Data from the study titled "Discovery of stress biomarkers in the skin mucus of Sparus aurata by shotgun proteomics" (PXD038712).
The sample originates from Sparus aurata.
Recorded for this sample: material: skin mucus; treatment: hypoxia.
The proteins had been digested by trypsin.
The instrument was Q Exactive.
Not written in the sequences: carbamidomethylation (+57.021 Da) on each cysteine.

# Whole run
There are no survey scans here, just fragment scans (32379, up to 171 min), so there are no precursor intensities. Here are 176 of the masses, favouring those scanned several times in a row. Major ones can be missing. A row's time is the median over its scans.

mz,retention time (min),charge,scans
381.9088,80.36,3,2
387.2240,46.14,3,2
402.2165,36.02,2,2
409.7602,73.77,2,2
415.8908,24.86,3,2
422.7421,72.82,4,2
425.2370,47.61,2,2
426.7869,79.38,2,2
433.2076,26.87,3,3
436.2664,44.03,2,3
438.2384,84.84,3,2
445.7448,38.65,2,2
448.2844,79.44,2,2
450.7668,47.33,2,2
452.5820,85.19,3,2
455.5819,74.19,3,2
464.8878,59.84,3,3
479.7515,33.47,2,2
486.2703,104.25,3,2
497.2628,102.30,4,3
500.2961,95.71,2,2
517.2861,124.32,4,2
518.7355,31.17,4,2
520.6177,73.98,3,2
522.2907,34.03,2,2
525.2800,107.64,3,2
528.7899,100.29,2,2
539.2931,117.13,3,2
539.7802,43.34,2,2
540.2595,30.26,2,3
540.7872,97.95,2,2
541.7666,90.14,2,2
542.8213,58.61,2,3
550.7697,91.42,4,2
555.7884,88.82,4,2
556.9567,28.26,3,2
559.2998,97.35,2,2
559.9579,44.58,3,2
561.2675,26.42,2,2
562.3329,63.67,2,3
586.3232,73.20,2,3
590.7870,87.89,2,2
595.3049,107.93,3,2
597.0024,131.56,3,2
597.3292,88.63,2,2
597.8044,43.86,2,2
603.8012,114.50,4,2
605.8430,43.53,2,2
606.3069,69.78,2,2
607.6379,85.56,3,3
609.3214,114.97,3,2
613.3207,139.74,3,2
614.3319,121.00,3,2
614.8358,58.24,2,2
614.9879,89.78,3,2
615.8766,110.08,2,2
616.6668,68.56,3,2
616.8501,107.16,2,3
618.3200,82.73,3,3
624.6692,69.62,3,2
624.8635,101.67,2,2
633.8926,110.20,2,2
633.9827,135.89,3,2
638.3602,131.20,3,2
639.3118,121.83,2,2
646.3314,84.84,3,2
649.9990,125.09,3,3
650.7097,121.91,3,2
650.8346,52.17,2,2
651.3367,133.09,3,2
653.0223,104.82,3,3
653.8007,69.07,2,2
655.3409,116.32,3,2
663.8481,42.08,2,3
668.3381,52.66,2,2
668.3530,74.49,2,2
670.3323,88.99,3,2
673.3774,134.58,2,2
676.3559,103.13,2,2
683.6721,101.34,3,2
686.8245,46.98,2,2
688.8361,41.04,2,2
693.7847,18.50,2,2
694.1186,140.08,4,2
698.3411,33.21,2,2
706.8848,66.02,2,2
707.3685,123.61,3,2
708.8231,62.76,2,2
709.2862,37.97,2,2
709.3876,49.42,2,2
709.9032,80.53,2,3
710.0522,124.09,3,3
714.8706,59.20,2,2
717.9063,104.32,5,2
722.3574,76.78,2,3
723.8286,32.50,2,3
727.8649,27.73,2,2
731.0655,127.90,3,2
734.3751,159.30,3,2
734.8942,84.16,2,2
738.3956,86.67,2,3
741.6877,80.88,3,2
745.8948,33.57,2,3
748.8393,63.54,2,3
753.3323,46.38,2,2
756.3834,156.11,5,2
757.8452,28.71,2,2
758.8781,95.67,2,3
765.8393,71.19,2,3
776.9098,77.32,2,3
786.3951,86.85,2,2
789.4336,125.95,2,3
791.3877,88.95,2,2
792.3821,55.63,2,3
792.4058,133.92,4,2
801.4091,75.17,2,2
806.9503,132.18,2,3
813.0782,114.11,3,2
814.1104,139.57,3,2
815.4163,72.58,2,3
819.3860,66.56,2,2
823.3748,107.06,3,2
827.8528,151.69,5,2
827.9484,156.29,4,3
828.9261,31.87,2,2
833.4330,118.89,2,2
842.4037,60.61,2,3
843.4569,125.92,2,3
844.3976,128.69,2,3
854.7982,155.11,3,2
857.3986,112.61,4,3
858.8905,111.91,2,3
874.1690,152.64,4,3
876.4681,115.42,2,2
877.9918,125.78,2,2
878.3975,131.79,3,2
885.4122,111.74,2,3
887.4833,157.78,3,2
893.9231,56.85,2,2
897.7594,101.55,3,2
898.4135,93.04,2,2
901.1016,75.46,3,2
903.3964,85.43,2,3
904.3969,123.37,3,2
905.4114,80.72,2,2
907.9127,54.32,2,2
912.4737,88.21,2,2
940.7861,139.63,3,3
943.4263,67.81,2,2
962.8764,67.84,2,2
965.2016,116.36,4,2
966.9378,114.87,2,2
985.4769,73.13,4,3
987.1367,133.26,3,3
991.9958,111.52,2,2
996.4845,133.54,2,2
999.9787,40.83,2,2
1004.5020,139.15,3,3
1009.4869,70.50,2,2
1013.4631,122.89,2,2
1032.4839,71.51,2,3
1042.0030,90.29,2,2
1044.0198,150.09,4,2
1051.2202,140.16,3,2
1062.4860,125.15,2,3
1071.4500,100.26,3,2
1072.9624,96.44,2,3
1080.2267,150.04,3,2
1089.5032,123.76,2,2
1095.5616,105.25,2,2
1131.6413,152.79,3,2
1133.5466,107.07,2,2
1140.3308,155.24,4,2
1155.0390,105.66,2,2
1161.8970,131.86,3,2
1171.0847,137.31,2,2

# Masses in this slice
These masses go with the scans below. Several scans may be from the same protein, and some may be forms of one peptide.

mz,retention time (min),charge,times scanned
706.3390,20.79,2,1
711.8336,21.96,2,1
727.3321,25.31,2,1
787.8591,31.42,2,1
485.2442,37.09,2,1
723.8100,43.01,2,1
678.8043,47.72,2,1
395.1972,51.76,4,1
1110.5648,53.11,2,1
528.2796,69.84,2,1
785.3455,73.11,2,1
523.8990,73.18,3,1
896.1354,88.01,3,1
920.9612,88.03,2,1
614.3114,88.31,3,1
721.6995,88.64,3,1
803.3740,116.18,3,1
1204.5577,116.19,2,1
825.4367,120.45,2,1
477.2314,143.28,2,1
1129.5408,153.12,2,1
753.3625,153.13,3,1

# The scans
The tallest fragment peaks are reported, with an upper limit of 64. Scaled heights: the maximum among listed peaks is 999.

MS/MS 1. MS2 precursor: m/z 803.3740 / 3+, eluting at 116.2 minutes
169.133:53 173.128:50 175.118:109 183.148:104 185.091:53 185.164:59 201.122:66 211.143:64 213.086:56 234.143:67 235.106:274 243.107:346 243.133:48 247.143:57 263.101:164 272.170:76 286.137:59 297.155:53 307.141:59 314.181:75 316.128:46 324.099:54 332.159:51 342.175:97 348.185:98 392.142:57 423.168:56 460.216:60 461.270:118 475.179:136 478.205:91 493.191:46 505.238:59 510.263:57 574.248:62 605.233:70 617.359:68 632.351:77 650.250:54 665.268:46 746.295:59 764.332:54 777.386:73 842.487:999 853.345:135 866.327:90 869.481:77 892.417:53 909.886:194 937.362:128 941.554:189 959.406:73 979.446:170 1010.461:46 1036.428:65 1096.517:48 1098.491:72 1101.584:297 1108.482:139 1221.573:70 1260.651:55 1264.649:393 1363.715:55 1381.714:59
Ion assignments:
| m/z | ion |
|---|---|
| 234.143 | y2+ |
| 348.185 | y3+ |
| 461.270 | y4+ |
| 617.359 | y6+ |
| 777.386 | y7+ |
| 892.417 | y8+ |
| 979.446 | y9+ |
| 1108.482 | y10+ |
| 1221.573 | y11+ |
| 316.128 | b2+ |
| 605.233 | b5+ |
Sequences that fit:
1. WETGMPSTSPIIESDCGVLNSK | 99%
Probably mixed in: DFETVLVDACSHVASEGDGNCK, 3+, precursor 804.02. Ions: b2+ 263.101, y2+ 307.141, b3+ 392.142, y4+ 478.205, b4+ 493.191, y6+ 650.250, y8+ 866.327, y9+ 937.362, y10+ 1036.428

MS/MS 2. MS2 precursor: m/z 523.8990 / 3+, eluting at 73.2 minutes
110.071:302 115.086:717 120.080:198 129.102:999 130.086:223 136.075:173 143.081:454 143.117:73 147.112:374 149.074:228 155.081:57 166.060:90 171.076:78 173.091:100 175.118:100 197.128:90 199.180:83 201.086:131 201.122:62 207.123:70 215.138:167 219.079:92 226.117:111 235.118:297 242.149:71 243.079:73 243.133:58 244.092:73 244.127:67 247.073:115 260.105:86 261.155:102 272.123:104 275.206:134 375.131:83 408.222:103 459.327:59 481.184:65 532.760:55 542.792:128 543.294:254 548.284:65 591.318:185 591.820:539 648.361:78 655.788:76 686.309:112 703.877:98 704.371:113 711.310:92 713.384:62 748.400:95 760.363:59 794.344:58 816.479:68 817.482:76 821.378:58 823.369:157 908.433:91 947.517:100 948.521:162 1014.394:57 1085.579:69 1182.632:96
Ion assignments:
| m/z | ion |
|---|---|
| 147.112 | y1+ |
| 261.155 | y2+ |
| 408.222 | y3+ |
| 686.309 | y5+ |
| 823.369 | y6+ |
| 532.760 | y8++ |
| 655.788 | y10++ |
| 260.105 | b2+ |
| 375.131 | b3+ |
| 129.102 | y1-H2O+ |
| 130.086 | y1-NH3+ |
| 244.127 | y2-NH3+ |
| 711.310 | y11-NH3++ |
| 243.079 | b2-NH3+ |
| 110.071 | imm. H |
| 120.080 | imm. F |
| 136.075 | imm. Y |
Sequences that fit:
1. MQDMLQHYDFNK | 99%
Probably mixed in: AAELPHMDIEALKK, 3+, precursor 522.62. Ions: b2+ 143.081, b3+ 272.123, y2+ 275.206, y4+ 459.327, y7+ 816.479, y8+ 947.517

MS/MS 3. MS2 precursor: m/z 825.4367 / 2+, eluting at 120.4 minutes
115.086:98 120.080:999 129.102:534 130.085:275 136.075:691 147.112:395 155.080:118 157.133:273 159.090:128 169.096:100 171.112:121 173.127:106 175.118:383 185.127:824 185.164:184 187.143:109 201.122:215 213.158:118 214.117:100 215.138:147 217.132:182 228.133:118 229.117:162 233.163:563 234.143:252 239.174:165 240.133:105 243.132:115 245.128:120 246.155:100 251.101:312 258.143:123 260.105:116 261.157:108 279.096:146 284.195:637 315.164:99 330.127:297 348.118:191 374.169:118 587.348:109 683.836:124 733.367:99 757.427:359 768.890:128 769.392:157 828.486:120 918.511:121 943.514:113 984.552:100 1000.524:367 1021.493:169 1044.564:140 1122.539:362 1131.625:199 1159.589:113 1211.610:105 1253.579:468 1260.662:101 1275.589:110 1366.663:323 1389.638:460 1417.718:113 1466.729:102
Ion assignments:
| m/z | ion |
|---|---|
| 147.112 | y1+ |
| 234.143 | y2+ |
| 1021.493 | y8+ |
| 1122.539 | y9+ |
| 1253.579 | y10+ |
| 1366.663 | y11+ |
| 683.836 | y11++ |
| 733.367 | y12++ |
| 768.890 | y13++ |
| 185.127 | b2+ |
| 284.195 | b3+ |
| 129.102 | y1-H2O+ |
| 130.085 | y1-NH3+ |
| 157.133 | a2+ |
| 769.392 | y13++ iso1 |
Sequences that fit:
1. IAVLMTMIREEESK | 99%

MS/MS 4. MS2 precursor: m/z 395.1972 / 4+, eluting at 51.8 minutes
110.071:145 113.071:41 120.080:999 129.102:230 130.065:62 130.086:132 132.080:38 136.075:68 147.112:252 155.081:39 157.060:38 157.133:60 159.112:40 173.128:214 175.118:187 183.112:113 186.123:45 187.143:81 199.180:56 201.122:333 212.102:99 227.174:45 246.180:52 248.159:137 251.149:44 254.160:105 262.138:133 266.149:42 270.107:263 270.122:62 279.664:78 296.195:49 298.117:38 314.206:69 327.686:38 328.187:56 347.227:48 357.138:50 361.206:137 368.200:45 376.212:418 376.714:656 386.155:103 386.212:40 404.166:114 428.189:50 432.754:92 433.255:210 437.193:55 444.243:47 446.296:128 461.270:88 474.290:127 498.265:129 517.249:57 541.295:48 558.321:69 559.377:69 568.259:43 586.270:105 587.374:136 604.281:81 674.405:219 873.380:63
Ion assignments:
| m/z | ion |
|---|---|
| 147.112 | y1+ |
| 248.159 | y2+ |
| 347.227 | y3+ |
| 461.270 | y4+ |
| 558.321 | y5+ |
| 279.664 | y5++ |
| 404.166 | b3+ |
| 517.249 | b4+ |
| 604.281 | b5+ |
| 873.380 | b8+ |
| 437.193 | b8++ |
| 129.102 | y1-H2O+ |
| 130.086 | y1-NH3+ |
| 444.243 | y4-NH3+ |
| 541.295 | y5-NH3+ |
| 386.155 | b3-H2O+ |
| 586.270 | b5-H2O+ |
| 428.189 | b8-H2O++ |
| 270.107 | internal-PGD |
| 357.138 | internal-SPGD |
| 110.071 | imm. H |
| 120.080 | imm. F |
Sequences that fit:
1. EHHISPGDFPNVTK | 99%

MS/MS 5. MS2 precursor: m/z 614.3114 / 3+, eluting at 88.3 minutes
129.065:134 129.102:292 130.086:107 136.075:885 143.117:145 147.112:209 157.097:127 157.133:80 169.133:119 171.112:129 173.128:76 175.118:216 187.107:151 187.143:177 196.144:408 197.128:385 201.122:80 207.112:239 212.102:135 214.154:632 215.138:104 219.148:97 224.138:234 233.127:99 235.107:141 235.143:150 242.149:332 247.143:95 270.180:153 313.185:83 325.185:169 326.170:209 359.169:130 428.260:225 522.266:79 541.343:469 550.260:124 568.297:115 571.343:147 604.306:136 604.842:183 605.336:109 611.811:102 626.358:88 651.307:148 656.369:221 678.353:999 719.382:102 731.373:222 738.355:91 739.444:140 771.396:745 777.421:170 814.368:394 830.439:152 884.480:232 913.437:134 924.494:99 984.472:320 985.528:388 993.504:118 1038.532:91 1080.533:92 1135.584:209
Ion assignments:
| m/z | ion |
|---|---|
| 147.112 | y1+ |
| 678.353 | y5+ |
| 777.421 | y6+ |
| 924.494 | y7+ |
| 1038.532 | y8+ |
| 1135.584 | y9+ |
| 568.297 | y9++ |
| 611.811 | y10++ |
| 157.097 | b2+ |
| 270.180 | b3+ |
| 130.086 | y1-NH3+ |
| 129.102 | a2+ |
| 242.149 | internal-GLA |
| 359.169 | internal-PNF |
| 136.075 | imm. Y |
Sequences that fit:
1. VGLAYDSPNFVPYRDK | 99%

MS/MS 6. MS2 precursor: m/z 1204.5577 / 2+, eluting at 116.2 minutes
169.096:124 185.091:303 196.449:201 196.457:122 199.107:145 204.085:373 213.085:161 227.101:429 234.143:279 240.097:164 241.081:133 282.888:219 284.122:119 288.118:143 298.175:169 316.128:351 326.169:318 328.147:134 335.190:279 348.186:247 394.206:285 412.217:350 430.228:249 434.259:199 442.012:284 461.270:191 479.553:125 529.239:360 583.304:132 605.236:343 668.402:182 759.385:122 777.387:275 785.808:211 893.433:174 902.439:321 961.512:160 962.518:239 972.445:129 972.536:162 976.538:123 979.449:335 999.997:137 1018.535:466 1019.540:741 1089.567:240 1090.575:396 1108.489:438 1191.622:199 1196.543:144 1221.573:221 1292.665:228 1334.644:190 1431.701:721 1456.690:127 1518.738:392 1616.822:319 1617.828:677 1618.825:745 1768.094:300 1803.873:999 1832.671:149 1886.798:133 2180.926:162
The same neutral mass as scan 1, in a different charge state and at about the same time. The peaks in common include scan 1's b5+, y2+, y3+, y4+, y7+, y9+, y10+ and y11+.
Ion assignments:
| m/z | ion |
|---|---|
| 234.143 | y2+ |
| 348.186 | y3+ |
| 461.270 | y4+ |
| 777.387 | y7+ |
| 979.449 | y9+ |
| 1108.489 | y10+ |
| 1221.573 | y11+ |
| 1334.644 | y12+ |
| 1431.701 | y13+ |
| 1518.738 | y14+ |
| 1803.873 | y17+ |
| 902.439 | y17++ |
| 316.128 | b2+ |
| 605.236 | b5+ |
| 759.385 | y7-H2O+ |
| 893.433 | y17-H2O++ |
| 288.118 | internal-ETG |
| 298.175 | internal-SPI |
| 583.304 | internal-PSTSPI |
Sequences that fit:
1. WETGMPSTSPIIESDCGVLNSK | 99%

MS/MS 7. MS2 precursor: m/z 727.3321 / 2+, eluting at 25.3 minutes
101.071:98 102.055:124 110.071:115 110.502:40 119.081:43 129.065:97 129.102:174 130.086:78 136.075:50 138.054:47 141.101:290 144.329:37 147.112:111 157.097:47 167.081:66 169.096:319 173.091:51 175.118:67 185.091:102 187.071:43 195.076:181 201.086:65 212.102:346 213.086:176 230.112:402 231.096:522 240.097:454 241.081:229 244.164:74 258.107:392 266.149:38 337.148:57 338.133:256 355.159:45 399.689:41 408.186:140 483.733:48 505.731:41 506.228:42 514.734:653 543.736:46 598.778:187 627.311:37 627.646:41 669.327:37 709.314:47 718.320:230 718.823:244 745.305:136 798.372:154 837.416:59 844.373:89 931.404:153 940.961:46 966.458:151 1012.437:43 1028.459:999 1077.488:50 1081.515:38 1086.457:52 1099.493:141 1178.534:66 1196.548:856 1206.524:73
Ion assignments:
| m/z | ion |
|---|---|
| 147.112 | y1+ |
| 1028.459 | y8+ |
| 514.734 | y8++ |
| 1099.493 | y9+ |
| 1196.548 | y10+ |
| 598.778 | y10++ |
| 258.107 | b2+ |
| 355.159 | b3+ |
| 129.102 | y1-H2O+ |
| 130.086 | y1-NH3+ |
| 505.731 | y8-H2O++ |
| 1178.534 | y10-H2O+ |
| 240.097 | b2-H2O+ |
| 241.081 | b2-NH3+ |
| 337.148 | b3-H2O+ |
| 338.133 | b3-NH3+ |
| 408.186 | b4-H2O+ |
| 102.055 | a1+ |
| 230.112 | a2+ |
| 718.320 | parent-H2O++ |
| 141.101 | internal-PA-CO |
| 169.096 | internal-PA |
| 101.071 | imm. Q |
| 506.228 | y8-H2O++ iso1 |
| 718.823 | parent-H2O++ iso1 |
Sequences that fit:
1. EQPAM[Oxidation]CTM[Oxidation]RIGK | 90%

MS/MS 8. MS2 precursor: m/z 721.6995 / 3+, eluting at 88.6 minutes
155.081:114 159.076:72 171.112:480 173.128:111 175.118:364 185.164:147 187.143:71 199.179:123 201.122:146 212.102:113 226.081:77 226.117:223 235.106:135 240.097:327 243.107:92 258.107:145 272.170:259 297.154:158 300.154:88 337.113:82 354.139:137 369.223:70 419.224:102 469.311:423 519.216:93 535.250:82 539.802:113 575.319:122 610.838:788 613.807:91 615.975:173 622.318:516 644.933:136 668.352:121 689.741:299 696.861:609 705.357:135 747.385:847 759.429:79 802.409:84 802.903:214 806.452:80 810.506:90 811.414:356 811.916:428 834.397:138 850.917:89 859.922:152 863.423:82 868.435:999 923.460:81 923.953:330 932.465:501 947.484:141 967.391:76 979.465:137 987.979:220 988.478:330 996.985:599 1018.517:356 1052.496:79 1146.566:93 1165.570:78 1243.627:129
Ion assignments:
| m/z | ion |
|---|---|
| 175.118 | y1+ |
| 759.429 | y7+ |
| 539.802 | y9++ |
| 575.319 | y10++ |
| 610.838 | y11++ |
| 668.352 | y12++ |
| 696.861 | y13++ |
| 747.385 | y14++ |
| 811.414 | y15++ |
| 868.435 | y16++ |
| 932.465 | y17++ |
| 996.985 | y18++ |
| 171.112 | b2+ |
| 300.154 | b3+ |
| 802.409 | y15-H2O++ |
| 802.903 | y15-NH3++ |
| 859.922 | y16-NH3++ |
| 923.460 | y17-H2O++ |
| 923.953 | y17-NH3++ |
| 987.979 | y18-H2O++ |
| 988.478 | y18-NH3++ |
| 159.076 | internal-TG |
| 173.128 | internal-LS-CO |
| 201.122 | internal-LS |
| 235.106 | internal-AY |
| 240.097 | internal-EQ-H2O |
| 243.107 | internal-QN |
| 258.107 | internal-EQ |
| 811.916 | y15++ iso1 |
Sequences that fit:
1. AVEQNQTGDAAYREALSLAR | 99%

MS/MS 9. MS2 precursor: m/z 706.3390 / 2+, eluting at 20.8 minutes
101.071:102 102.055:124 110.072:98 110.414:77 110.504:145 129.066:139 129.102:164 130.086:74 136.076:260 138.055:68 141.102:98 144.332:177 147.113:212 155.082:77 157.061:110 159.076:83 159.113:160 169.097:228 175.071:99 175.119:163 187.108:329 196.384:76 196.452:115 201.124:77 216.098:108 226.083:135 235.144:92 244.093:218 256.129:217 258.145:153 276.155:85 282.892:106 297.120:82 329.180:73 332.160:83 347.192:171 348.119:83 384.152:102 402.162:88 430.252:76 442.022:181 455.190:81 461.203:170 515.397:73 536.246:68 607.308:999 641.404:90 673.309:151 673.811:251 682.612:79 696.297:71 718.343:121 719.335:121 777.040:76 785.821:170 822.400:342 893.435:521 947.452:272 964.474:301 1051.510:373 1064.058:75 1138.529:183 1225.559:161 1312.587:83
Ion assignments:
| m/z | ion |
|---|---|
| 147.113 | y1+ |
| 276.155 | y2+ |
| 347.192 | y3+ |
| 607.308 | y5+ |
| 822.400 | y7+ |
| 893.435 | y8+ |
| 964.474 | y9+ |
| 1051.510 | y10+ |
| 1138.529 | y11+ |
| 1225.559 | y12+ |
| 187.108 | b2+ |
| 129.102 | y1-H2O+ |
| 130.086 | y1-NH3+ |
| 258.145 | y2-H2O+ |
| 329.180 | y3-H2O+ |
| 718.343 | y6-NH3+ |
| 947.452 | y9-NH3+ |
| 169.097 | b2-H2O+ |
| 256.129 | b3-H2O+ |
| 159.113 | a2+ |
| 157.061 | internal-SS-H2O |
| 159.076 | internal-SA |
| 175.071 | internal-SS |
| 216.098 | internal-SQ |
| 332.160 | internal-PYA |
| 461.203 | internal-PYAE |
| 101.071 | imm. Q |
| 102.055 | imm. E |
| 136.076 | imm. Y |
Sequences that fit:
1. VSSSSAASQPYAEK | 99%

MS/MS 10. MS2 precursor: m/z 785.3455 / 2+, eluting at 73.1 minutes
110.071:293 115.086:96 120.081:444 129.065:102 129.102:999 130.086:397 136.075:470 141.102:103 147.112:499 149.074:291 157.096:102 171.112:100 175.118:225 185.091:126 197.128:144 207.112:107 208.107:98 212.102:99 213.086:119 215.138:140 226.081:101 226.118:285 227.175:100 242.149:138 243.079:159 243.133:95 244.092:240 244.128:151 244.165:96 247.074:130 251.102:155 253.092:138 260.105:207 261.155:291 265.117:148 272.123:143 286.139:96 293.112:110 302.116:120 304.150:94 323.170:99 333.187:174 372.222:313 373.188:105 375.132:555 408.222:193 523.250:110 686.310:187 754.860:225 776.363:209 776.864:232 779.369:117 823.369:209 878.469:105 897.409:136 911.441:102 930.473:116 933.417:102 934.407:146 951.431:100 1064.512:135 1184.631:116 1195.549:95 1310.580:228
Same neutral mass as scan 2, in a different charge state and at about the same time. Recurring here: that scan's b2+, b3+, y1+, y2+, y3+, y5+ and y6+.
Ion assignments:
| m/z | ion |
|---|---|
| 147.112 | y1+ |
| 261.155 | y2+ |
| 408.222 | y3+ |
| 523.250 | y4+ |
| 686.310 | y5+ |
| 823.369 | y6+ |
| 951.431 | y7+ |
| 1064.512 | y8+ |
| 1195.549 | y9+ |
| 1310.580 | y10+ |
| 260.105 | b2+ |
| 375.132 | b3+ |
| 129.102 | y1-H2O+ |
| 130.086 | y1-NH3+ |
| 244.128 | y2-NH3+ |
| 933.417 | y7-H2O+ |
| 934.407 | y7-NH3+ |
| 243.079 | b2-NH3+ |
| 242.149 | internal-LQ |
| 244.092 | internal-QD |
| 247.074 | internal-DM |
| 373.188 | internal-MLQ |
| 110.071 | imm. H |
| 120.081 | imm. F |
| 136.075 | imm. Y |
Sequences that fit:
1. MQDMLQHYDFNK | 99%

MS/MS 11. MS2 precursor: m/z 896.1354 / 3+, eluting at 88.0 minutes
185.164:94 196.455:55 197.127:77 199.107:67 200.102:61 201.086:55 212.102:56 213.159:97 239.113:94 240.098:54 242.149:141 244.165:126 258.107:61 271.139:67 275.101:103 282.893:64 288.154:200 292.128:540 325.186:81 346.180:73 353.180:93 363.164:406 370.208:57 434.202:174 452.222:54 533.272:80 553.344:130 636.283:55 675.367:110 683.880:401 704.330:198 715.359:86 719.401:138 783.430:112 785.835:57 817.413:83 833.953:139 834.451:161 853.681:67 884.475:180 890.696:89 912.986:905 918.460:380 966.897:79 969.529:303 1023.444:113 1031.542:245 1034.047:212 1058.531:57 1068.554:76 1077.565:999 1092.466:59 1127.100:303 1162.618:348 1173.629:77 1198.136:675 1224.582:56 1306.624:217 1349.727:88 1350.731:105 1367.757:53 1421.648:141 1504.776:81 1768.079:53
Ion assignments:
| m/z | ion |
|---|---|
| 553.344 | y5+ |
| 683.880 | y12++ |
| 719.401 | y13++ |
| 783.430 | y14++ |
| 833.953 | y15++ |
| 884.475 | y16++ |
| 912.986 | y17++ |
| 969.529 | y18++ |
| 1034.047 | y19++ |
| 1077.565 | y20++ |
| 1127.100 | y21++ |
| 1162.618 | y22++ |
| 1198.136 | y23++ |
| 292.128 | b2+ |
| 363.164 | b3+ |
| 434.202 | b4+ |
| 533.272 | b5+ |
| 1349.727 | y12-NH3+ |
| 675.367 | y12-NH3++ |
| 1068.554 | y20-H2O++ |
| 275.101 | b2-NH3+ |
| 1058.531 | b20-H2O++ |
| 199.107 | internal-PT |
| 200.102 | internal-QA |
| 242.149 | internal-AAV |
| 271.139 | internal-QAA |
| 370.208 | internal-QAAV |
| 834.451 | y15++ iso1 |
| 1350.731 | y12-NH3+ iso1 |
Sequences that fit:
1. YQAAVSELGTTQAPPTQAYRPPALR | 99%

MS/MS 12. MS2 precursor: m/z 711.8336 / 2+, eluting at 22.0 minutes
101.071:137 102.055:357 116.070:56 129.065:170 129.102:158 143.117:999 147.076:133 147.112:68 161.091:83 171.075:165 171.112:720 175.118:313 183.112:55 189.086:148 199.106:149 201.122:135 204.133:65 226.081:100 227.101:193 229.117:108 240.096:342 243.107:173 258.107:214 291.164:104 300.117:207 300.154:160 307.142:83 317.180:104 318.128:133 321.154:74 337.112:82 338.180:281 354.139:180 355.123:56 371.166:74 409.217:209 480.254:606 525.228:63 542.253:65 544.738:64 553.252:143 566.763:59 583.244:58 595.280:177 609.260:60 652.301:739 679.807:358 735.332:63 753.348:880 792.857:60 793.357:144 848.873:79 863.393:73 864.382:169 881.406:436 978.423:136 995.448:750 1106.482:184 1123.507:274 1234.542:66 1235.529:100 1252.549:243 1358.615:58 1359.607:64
Compared with scan 8, this peptide measures about 740.42 Da lighter. The peaks in common include scan 8's b2+, b3+ and y1+.
Ion assignments:
| m/z | ion |
|---|---|
| 175.118 | y1+ |
| 338.180 | y2+ |
| 409.217 | y3+ |
| 480.254 | y4+ |
| 595.280 | y5+ |
| 652.301 | y6+ |
| 753.348 | y7+ |
| 881.406 | y8+ |
| 995.448 | y9+ |
| 1123.507 | y10+ |
| 1252.549 | y11+ |
| 171.112 | b2+ |
| 300.154 | b3+ |
| 542.253 | b5+ |
| 321.154 | y2-NH3+ |
| 735.332 | y7-H2O+ |
| 863.393 | y8-H2O+ |
| 864.382 | y8-NH3+ |
| 978.423 | y9-NH3+ |
| 1106.482 | y10-NH3+ |
| 553.252 | y10-H2O++ |
| 1234.542 | y11-H2O+ |
| 1235.529 | y11-NH3+ |
| 525.228 | b5-NH3+ |
| 143.117 | a2+ |
| 201.122 | internal-VE-CO |
| 229.117 | internal-VE |
| 240.096 | internal-EQ-H2O |
| 243.107 | internal-QN |
| 258.107 | internal-EQ |
| 371.166 | internal-QNQ |
| 101.071 | imm. Q |
| 102.055 | imm. E |
Sequences that fit:
1. AVEQNQTGDAAYR | 99%

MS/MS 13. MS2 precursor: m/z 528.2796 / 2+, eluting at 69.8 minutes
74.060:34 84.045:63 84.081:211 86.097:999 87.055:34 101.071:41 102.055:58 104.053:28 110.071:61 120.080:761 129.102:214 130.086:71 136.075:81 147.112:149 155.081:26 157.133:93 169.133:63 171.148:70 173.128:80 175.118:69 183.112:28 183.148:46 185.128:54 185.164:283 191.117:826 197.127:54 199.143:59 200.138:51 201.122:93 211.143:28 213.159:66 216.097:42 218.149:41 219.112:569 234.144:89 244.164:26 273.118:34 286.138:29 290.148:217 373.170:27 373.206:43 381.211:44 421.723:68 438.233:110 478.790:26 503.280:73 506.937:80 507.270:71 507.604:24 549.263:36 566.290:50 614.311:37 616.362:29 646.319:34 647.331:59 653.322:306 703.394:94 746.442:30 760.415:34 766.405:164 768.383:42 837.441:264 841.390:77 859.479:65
Ion assignments:
| m/z | ion |
|---|---|
| 147.112 | y1+ |
| 234.144 | y2+ |
| 381.211 | y3+ |
| 438.233 | y4+ |
| 566.290 | y5+ |
| 653.322 | y6+ |
| 766.405 | y7+ |
| 837.441 | y8+ |
| 219.112 | b2+ |
| 290.148 | b3+ |
| 129.102 | y1-H2O+ |
| 130.086 | y1-NH3+ |
| 549.263 | y5-NH3+ |
| 191.117 | a2+ |
| 157.133 | internal-AL-CO |
| 173.128 | internal-LS-CO |
| 183.112 | internal-LS-H2O |
| 185.128 | internal-AL |
| 201.122 | internal-LS |
| 216.097 | internal-SQ |
| 273.118 | internal-SQG |
| 84.045 | imm. Q-NH3 |
| 84.081 | imm. K-NH3 |
| 86.097 | imm. L/I |
| 101.071 | imm. Q |
| 120.080 | imm. F |
Sequences that fit:
1. AFALSQGFSK | 99%

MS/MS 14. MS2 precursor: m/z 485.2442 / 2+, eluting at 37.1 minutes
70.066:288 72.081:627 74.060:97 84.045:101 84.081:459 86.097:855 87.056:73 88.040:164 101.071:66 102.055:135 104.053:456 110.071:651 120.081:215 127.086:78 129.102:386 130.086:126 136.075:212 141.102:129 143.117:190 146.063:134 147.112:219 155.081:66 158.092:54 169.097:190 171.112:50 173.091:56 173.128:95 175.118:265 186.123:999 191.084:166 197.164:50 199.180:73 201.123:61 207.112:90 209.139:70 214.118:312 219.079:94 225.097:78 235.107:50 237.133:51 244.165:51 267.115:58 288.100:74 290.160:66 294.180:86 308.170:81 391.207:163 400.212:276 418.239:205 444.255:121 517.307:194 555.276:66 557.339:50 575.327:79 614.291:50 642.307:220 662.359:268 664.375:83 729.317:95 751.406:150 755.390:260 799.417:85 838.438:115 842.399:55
Ion assignments:
| m/z | ion |
|---|---|
| 175.118 | y1+ |
| 418.239 | y4+ |
| 517.307 | y5+ |
| 664.375 | y6+ |
| 751.406 | y7+ |
| 838.438 | y8+ |
| 219.079 | b2+ |
| 158.092 | y1-NH3+ |
| 288.100 | b3-H2O+ |
| 191.084 | a2+ |
| 72.081 | imm. V |
| 74.060 | imm. T |
| 104.053 | imm. M |
| 120.081 | imm. F |
Sequences that fit:
1. MSSFVATAR | 99%
Probably mixed in: AVHSWLTR, 2+, precursor 485.27. Ions: b2+ 171.112, b3+ 308.170, y4+ 575.327, y5+ 662.359, y6+ 799.417

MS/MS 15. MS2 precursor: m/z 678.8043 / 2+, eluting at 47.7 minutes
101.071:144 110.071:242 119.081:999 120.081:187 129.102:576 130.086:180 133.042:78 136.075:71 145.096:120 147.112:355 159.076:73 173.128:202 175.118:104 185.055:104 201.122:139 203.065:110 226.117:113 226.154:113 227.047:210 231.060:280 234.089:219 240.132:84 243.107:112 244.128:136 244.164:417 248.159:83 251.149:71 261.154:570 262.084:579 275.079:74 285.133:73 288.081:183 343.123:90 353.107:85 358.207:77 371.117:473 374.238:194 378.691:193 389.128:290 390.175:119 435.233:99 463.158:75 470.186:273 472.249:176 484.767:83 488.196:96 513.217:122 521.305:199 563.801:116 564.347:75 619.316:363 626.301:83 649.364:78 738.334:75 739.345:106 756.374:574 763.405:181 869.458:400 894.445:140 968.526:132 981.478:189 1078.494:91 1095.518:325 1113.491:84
Ion assignments:
| m/z | ion |
|---|---|
| 147.112 | y1+ |
| 261.154 | y2+ |
| 374.238 | y3+ |
| 521.305 | y4+ |
| 649.364 | y5+ |
| 763.405 | y6+ |
| 894.445 | y7+ |
| 981.478 | y8+ |
| 1095.518 | y9+ |
| 262.084 | b2+ |
| 463.158 | b4+ |
| 129.102 | y1-H2O+ |
| 130.086 | y1-NH3+ |
| 244.128 | y2-NH3+ |
| 1078.494 | y9-NH3+ |
| 234.089 | a2+ |
| 390.175 | internal-NQF |
| 101.071 | imm. Q |
| 120.081 | imm. F |
| 133.042 | imm. C(cam) |
Sequences that fit:
1. TCNSMNQFINK | 99%

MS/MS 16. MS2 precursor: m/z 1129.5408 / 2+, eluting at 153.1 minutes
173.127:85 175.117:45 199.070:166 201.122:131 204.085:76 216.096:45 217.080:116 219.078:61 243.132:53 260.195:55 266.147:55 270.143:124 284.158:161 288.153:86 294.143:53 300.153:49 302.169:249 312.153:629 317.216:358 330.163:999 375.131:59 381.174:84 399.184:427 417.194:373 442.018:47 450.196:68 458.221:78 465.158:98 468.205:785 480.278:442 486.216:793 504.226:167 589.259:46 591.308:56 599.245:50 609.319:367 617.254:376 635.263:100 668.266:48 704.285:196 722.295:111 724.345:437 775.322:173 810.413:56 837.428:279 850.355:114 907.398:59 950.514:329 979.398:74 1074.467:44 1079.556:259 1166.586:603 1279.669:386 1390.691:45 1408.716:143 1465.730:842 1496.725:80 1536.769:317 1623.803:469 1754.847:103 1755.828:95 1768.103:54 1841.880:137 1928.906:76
Ion assignments:
| m/z | ion |
|---|---|
| 260.195 | y2+ |
| 317.216 | y3+ |
| 480.278 | y4+ |
| 609.319 | y5+ |
| 724.345 | y6+ |
| 837.428 | y7+ |
| 950.514 | y8+ |
| 1079.556 | y9+ |
| 1166.586 | y10+ |
| 1279.669 | y11+ |
| 1408.716 | y12+ |
| 1465.730 | y13+ |
| 1536.769 | y14+ |
| 1623.803 | y15+ |
| 1754.847 | y16+ |
| 1841.880 | y17+ |
| 1928.906 | y18+ |
| 217.080 | b2+ |
| 330.163 | b3+ |
| 417.194 | b4+ |
| 504.226 | b5+ |
| 635.263 | b6+ |
| 722.295 | b7+ |
| 850.355 | b9+ |
| 979.398 | b10+ |
| 591.308 | y5-H2O+ |
| 1390.691 | y12-H2O+ |
| 199.070 | b2-H2O+ |
| 312.153 | b3-H2O+ |
| 399.184 | b4-H2O+ |
| 486.216 | b5-H2O+ |
| 617.254 | b6-H2O+ |
| 704.285 | b7-H2O+ |
| 775.322 | b8-H2O+ |
| 1074.467 | b11-H2O+ |
| 302.169 | a3+ |
| 173.127 | internal-SL-CO |
| 201.122 | internal-SL |
| 216.096 | internal-SAG |
| 219.078 | internal-SM |
| 243.132 | internal-EL |
| 270.143 | internal-SLS-H2O |
| 288.153 | internal-SLS |
| 300.153 | internal-GEL |
| 465.158 | internal-DEYG |
Sequences that fit:
1. [Acetyl]-SSLSSMSAGELSELLDEYGIK | 99%

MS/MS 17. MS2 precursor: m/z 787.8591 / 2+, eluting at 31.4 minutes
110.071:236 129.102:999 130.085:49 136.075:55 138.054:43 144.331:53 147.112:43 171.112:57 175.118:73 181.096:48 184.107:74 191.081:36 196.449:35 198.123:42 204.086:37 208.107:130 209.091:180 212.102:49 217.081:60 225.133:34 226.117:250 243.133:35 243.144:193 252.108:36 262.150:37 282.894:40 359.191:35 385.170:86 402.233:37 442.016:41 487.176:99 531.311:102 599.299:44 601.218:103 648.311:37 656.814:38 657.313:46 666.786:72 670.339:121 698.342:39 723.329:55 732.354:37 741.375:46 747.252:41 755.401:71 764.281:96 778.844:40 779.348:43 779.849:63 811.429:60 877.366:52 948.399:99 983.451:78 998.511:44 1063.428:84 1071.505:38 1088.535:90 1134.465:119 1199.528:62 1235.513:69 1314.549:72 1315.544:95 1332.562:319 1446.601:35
Ion assignments:
| m/z | ion |
|---|---|
| 487.176 | y4+ |
| 601.218 | y5+ |
| 764.281 | y6+ |
| 877.366 | y7+ |
| 948.399 | y8+ |
| 1063.428 | y9+ |
| 1134.465 | y10+ |
| 1235.513 | y11+ |
| 1332.562 | y12+ |
| 666.786 | y12++ |
| 1446.601 | y13+ |
| 243.144 | b2+ |
| 698.342 | b7+ |
| 811.429 | b8+ |
| 1088.535 | b10+ |
| 656.814 | b12++ |
| 747.252 | y6-NH3+ |
| 1314.549 | y12-H2O+ |
| 1315.544 | y12-NH3+ |
| 225.133 | b2-H2O+ |
| 226.117 | b2-NH3+ |
| 1071.505 | b10-NH3+ |
| 778.844 | parent-H2O++ |
| 779.348 | parent-NH3++ |
| 184.107 | internal-NP-CO |
| 212.102 | internal-NP |
| 217.081 | internal-SE |
| 252.108 | internal-NH |
| 385.170 | internal-PTAD |
| 110.071 | imm. H |
| 136.075 | imm. Y |
| 657.313 | b12++ iso1 |
| 779.849 | parent-NH3++ iso1 |
Sequences that fit:
1. KNPTADALYNHSED | 99%

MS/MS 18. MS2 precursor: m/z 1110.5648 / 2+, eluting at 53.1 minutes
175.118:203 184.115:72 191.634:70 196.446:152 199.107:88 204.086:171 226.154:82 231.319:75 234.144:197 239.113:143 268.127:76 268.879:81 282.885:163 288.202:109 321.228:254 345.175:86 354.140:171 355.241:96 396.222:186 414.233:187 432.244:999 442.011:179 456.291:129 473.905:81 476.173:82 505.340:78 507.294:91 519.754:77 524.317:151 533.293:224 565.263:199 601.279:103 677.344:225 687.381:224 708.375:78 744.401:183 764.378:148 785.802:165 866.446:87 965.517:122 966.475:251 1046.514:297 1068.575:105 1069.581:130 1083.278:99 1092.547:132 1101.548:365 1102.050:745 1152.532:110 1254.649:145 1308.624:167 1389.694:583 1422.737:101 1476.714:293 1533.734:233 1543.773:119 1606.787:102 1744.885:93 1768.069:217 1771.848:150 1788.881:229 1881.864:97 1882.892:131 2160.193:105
Ion assignments:
| m/z | ion |
|---|---|
| 234.144 | y2+ |
| 432.244 | y4+ |
| 533.293 | y5+ |
| 677.344 | y7+ |
| 764.378 | y8+ |
| 966.475 | y10+ |
| 1152.532 | y12+ |
| 1308.624 | y14+ |
| 1476.714 | y16+ |
| 1533.734 | y17+ |
| 1881.864 | y20+ |
| 1046.514 | y22++ |
| 226.154 | b2+ |
| 524.317 | b5+ |
| 687.381 | b6+ |
| 744.401 | b7+ |
| 1068.575 | b11+ |
| 1254.649 | b13+ |
| 1543.773 | b16+ |
| 1788.881 | b19+ |
| 414.233 | y4-H2O+ |
| 321.228 | b3-H2O+ |
| 507.294 | b5-NH3+ |
| 1771.848 | b19-NH3+ |
| 1101.548 | parent-H2O++ |
| 1102.050 | parent-NH3++ |
| 199.107 | internal-TP |
| 396.222 | internal-PLGQ |
| 1069.581 | b11+ iso1 |
Sequences that fit:
1. KPLGQYGPAGVADTTSGSTPTSK | 99%

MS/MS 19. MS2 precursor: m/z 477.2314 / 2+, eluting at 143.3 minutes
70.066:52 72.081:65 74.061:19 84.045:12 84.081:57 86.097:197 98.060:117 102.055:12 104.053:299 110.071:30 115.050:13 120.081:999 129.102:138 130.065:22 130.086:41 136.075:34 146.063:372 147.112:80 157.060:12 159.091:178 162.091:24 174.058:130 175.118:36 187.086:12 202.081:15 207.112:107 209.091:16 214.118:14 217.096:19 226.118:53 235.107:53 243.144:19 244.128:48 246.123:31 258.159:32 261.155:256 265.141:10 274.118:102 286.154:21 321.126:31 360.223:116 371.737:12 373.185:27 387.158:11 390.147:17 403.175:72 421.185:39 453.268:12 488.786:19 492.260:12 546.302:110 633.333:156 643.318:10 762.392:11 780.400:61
Ion assignments:
| m/z | ion |
|---|---|
| 147.112 | y1+ |
| 261.155 | y2+ |
| 360.223 | y3+ |
| 546.302 | y4+ |
| 633.333 | y5+ |
| 780.400 | y6+ |
| 174.058 | b1+ |
| 321.126 | b2+ |
| 129.102 | y1-H2O+ |
| 130.086 | y1-NH3+ |
| 243.144 | y2-H2O+ |
| 244.128 | y2-NH3+ |
| 265.141 | y4-NH3++ |
| 762.392 | y6-H2O+ |
| 390.147 | b3-H2O+ |
| 146.063 | a1+ |
| 207.112 | internal-FS-CO |
| 214.118 | internal-VN |
| 217.096 | internal-FS-H2O |
| 235.107 | internal-FS |
| 246.123 | internal-SW-CO |
| 258.159 | internal-WV-CO |
| 274.118 | internal-SW |
| 286.154 | internal-WV |
| 373.185 | internal-SWV |
| 403.175 | internal-FSW-H2O |
| 421.185 | internal-FSW |
| 72.081 | imm. V |
| 84.081 | imm. K-NH3 |
| 104.053 | imm. M |
| 120.081 | imm. F |
| 159.091 | imm. W |
Sequences that fit:
1. [Acetyl]-MFSWVNK | 99%

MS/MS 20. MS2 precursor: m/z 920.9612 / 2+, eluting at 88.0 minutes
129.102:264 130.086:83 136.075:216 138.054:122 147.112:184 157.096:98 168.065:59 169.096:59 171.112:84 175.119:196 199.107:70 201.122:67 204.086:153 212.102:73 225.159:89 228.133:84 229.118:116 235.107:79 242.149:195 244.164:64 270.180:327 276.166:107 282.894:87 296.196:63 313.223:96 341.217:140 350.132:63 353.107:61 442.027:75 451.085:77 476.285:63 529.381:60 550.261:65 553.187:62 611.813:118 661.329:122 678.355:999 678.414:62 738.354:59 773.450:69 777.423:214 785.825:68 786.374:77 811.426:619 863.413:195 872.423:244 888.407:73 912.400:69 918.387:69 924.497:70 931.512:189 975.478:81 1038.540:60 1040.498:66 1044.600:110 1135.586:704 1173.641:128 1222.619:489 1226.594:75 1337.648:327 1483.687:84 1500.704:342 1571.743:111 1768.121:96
The same neutral mass as scan 5, at another charge and at about the same time. The peaks in common include scan 5's b3+, y1+, y5+, y6+, y7+, y8+, y9+ and y10++.
Ion assignments:
| m/z | ion |
|---|---|
| 147.112 | y1+ |
| 678.355 | y5+ |
| 777.423 | y6+ |
| 924.497 | y7+ |
| 1038.540 | y8+ |
| 1135.586 | y9+ |
| 1222.619 | y10+ |
| 611.813 | y10++ |
| 1337.648 | y11+ |
| 1500.704 | y12+ |
| 1571.743 | y13+ |
| 786.374 | y13++ |
| 157.096 | b2+ |
| 270.180 | b3+ |
| 341.217 | b4+ |
| 130.086 | y1-NH3+ |
| 661.329 | y5-NH3+ |
| 1483.687 | y12-NH3+ |
| 129.102 | a2+ |
| 313.223 | a4+ |
| 171.112 | internal-GL |
| 212.102 | internal-PN |
| 235.107 | internal-AY |
| 242.149 | internal-GLA |
| 350.132 | internal-AYD |
| 136.075 | imm. Y |
Sequences that fit:
1. VGLAYDSPNFVPYRDK | 99%

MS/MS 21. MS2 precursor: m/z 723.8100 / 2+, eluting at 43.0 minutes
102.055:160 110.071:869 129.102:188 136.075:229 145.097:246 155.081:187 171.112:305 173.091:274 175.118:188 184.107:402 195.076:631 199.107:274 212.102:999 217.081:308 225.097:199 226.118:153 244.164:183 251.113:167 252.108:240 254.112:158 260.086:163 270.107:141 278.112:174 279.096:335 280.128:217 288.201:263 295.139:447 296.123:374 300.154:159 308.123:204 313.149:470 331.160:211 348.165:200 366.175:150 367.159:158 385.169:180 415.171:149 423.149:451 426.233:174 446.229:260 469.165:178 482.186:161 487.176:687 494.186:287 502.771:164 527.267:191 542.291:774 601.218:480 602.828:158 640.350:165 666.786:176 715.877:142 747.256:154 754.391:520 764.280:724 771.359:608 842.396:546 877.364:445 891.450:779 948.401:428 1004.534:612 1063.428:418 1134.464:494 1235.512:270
Compared with scan 17, this peptide measures about 128.10 Da lighter. The peaks in common include scan 17's y5+, y6+, y7+, y8+, y9+, y10+, y11+ and y12++.
Ion assignments:
| m/z | ion |
|---|---|
| 487.176 | y4+ |
| 601.218 | y5+ |
| 764.280 | y6+ |
| 877.364 | y7+ |
| 948.401 | y8+ |
| 1063.428 | y9+ |
| 1134.464 | y10+ |
| 1235.512 | y11+ |
| 666.786 | y12++ |
| 212.102 | b2+ |
| 313.149 | b3+ |
| 469.165 | y4-H2O+ |
| 747.256 | y6-NH3+ |
| 195.076 | b2-NH3+ |
| 295.139 | b3-H2O+ |
| 296.123 | b3-NH3+ |
| 366.175 | b4-H2O+ |
| 367.159 | b4-NH3+ |
| 482.186 | b5-NH3+ |
| 184.107 | a2+ |
| 171.112 | internal-PT-CO |
| 199.107 | internal-PT |
| 217.081 | internal-SE |
| 225.097 | internal-HS |
| 252.108 | internal-NH |
| 278.112 | internal-YN |
| 300.154 | internal-DAL |
| 385.169 | internal-PTAD |
| 415.171 | internal-YNH |
| 102.055 | imm. E |
| 110.071 | imm. H |
| 136.075 | imm. Y |
Sequences that fit:
1. NPTADALYNHSED | 99%
Probably mixed in: ATASILHNLSHQR, 2+, precursor 724.39. Ions: b2+ 173.091, y1+ 175.118, b4+ 331.160, y4+ 527.267, y5+ 640.350, y6+ 754.391, y7+ 891.450, y8+ 1004.534

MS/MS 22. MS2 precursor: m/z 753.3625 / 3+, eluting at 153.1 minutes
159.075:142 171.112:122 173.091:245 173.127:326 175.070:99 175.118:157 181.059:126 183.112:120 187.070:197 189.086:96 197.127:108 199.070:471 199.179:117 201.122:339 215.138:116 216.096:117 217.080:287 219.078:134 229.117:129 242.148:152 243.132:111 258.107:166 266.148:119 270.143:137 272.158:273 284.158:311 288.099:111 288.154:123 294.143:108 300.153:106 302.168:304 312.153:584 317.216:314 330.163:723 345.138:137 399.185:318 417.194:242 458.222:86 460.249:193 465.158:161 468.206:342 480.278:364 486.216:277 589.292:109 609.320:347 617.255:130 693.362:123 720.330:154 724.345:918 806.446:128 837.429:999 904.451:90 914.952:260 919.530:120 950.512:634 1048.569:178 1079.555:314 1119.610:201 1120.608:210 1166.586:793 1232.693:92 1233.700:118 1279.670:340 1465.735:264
Same neutral mass as scan 16, in a different charge state and at about the same time. The peaks in common include that scan's y5+, y6+, y7+, y8+, y9+, y10+, y11+ and y13+.
Ion assignments:
| m/z | ion |
|---|---|
| 317.216 | y3+ |
| 480.278 | y4+ |
| 609.320 | y5+ |
| 724.345 | y6+ |
| 837.429 | y7+ |
| 950.512 | y8+ |
| 1079.555 | y9+ |
| 1166.586 | y10+ |
| 1279.670 | y11+ |
| 1465.735 | y13+ |
| 217.080 | b2+ |
| 330.163 | b3+ |
| 417.194 | b4+ |
| 199.070 | b2-H2O+ |
| 312.153 | b3-H2O+ |
| 399.185 | b4-H2O+ |
| 486.216 | b5-H2O+ |
| 617.255 | b6-H2O+ |
| 189.086 | a2+ |
| 302.168 | a3+ |
| 159.075 | internal-SA |
| 171.112 | internal-GI |
| 173.127 | internal-SL-CO |
| 175.070 | internal-SS |
| 183.112 | internal-SL-H2O |
| 187.070 | internal-GE |
| 201.122 | internal-SL |
| 215.138 | internal-EL-CO |
| 216.096 | internal-SAG |
| 219.078 | internal-SM |
| 229.117 | internal-LD |
| 243.132 | internal-EL |
| 258.107 | internal-AGE |
| 270.143 | internal-SLS-H2O |
| 288.154 | internal-SLS |
| 300.153 | internal-GEL |
| 345.138 | internal-SAGE |
| 465.158 | internal-DEYG |
Sequences that fit:
1. [Acetyl]-SSLSSMSAGELSELLDEYGIK | 99%

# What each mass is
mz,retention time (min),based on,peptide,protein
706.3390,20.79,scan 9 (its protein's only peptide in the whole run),VSSSSAASQPYAEK,MLLT1 (rests on one peptide)
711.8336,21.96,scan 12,AVEQNQTGDAAYR,ECHDC2
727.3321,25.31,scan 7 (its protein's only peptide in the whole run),EQPAM[Oxidation]CTM[Oxidation]RIGK,VPS13D (rests on one peptide)
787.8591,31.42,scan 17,KNPTADALYNHSED,ehd4
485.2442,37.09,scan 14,MSSFVATAR,DIAPH1
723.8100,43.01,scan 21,NPTADALYNHSED,ehd4
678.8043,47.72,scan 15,TCNSMNQFINK,COPS6
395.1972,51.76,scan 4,EHHISPGDFPNVTK,ehd4
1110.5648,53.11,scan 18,KPLGQYGPAGVADTTSGSTPTSK,EEF1B2
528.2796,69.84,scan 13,AFALSQGFSK,ptgdsa
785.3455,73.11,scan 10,MQDMLQHYDFNK,ehd4
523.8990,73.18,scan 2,MQDMLQHYDFNK,ehd4
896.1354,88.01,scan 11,YQAAVSELGTTQAPPTQAYRPPALR,EIF2A
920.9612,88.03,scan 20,VGLAYDSPNFVPYRDK,ptgdsa
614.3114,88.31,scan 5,VGLAYDSPNFVPYRDK,ptgdsa
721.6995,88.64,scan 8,AVEQNQTGDAAYREALSLAR,ECHDC2
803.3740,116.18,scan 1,WETGMPSTSPIIESDCGVLNSK,LY75
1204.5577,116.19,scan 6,WETGMPSTSPIIESDCGVLNSK,LY75
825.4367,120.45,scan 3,IAVLMTMIREEESK,ehd4
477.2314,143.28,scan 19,[Acetyl]-MFSWVNK,ehd4
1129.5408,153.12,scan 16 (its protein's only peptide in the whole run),[Acetyl]-SSLSSMSAGELSELLDEYGIK,Si:ch211-150o23.2 (A0A671TPA9) (rests on one peptide)
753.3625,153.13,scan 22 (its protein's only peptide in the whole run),[Acetyl]-SSLSSMSAGELSELLDEYGIK,Si:ch211-150o23.2 (A0A671TPA9) (rests on one peptide)

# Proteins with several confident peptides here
- Scans 2, 3, 4, 10, 17, 19 and 21: 6 peptides of EH-domain containing 4 (ehd4, A0A671V8X3). These scans cover residues 1-7, 346-371, 391-404 and 533-546 of its 546 residues.
- Scans 5, 13 and 20: 2 peptides of Prostaglandin D2 synthase a (ptgdsa, A0A671W9T9). These scans cover residues 39-54 and 156-165 of its 194 residues.
- Scans 8 and 12: 2 peptides of Enoyl CoA hydratase domain containing 2 (ECHDC2, A0A671VB09). These scans cover residues 251-270 of its 333 residues.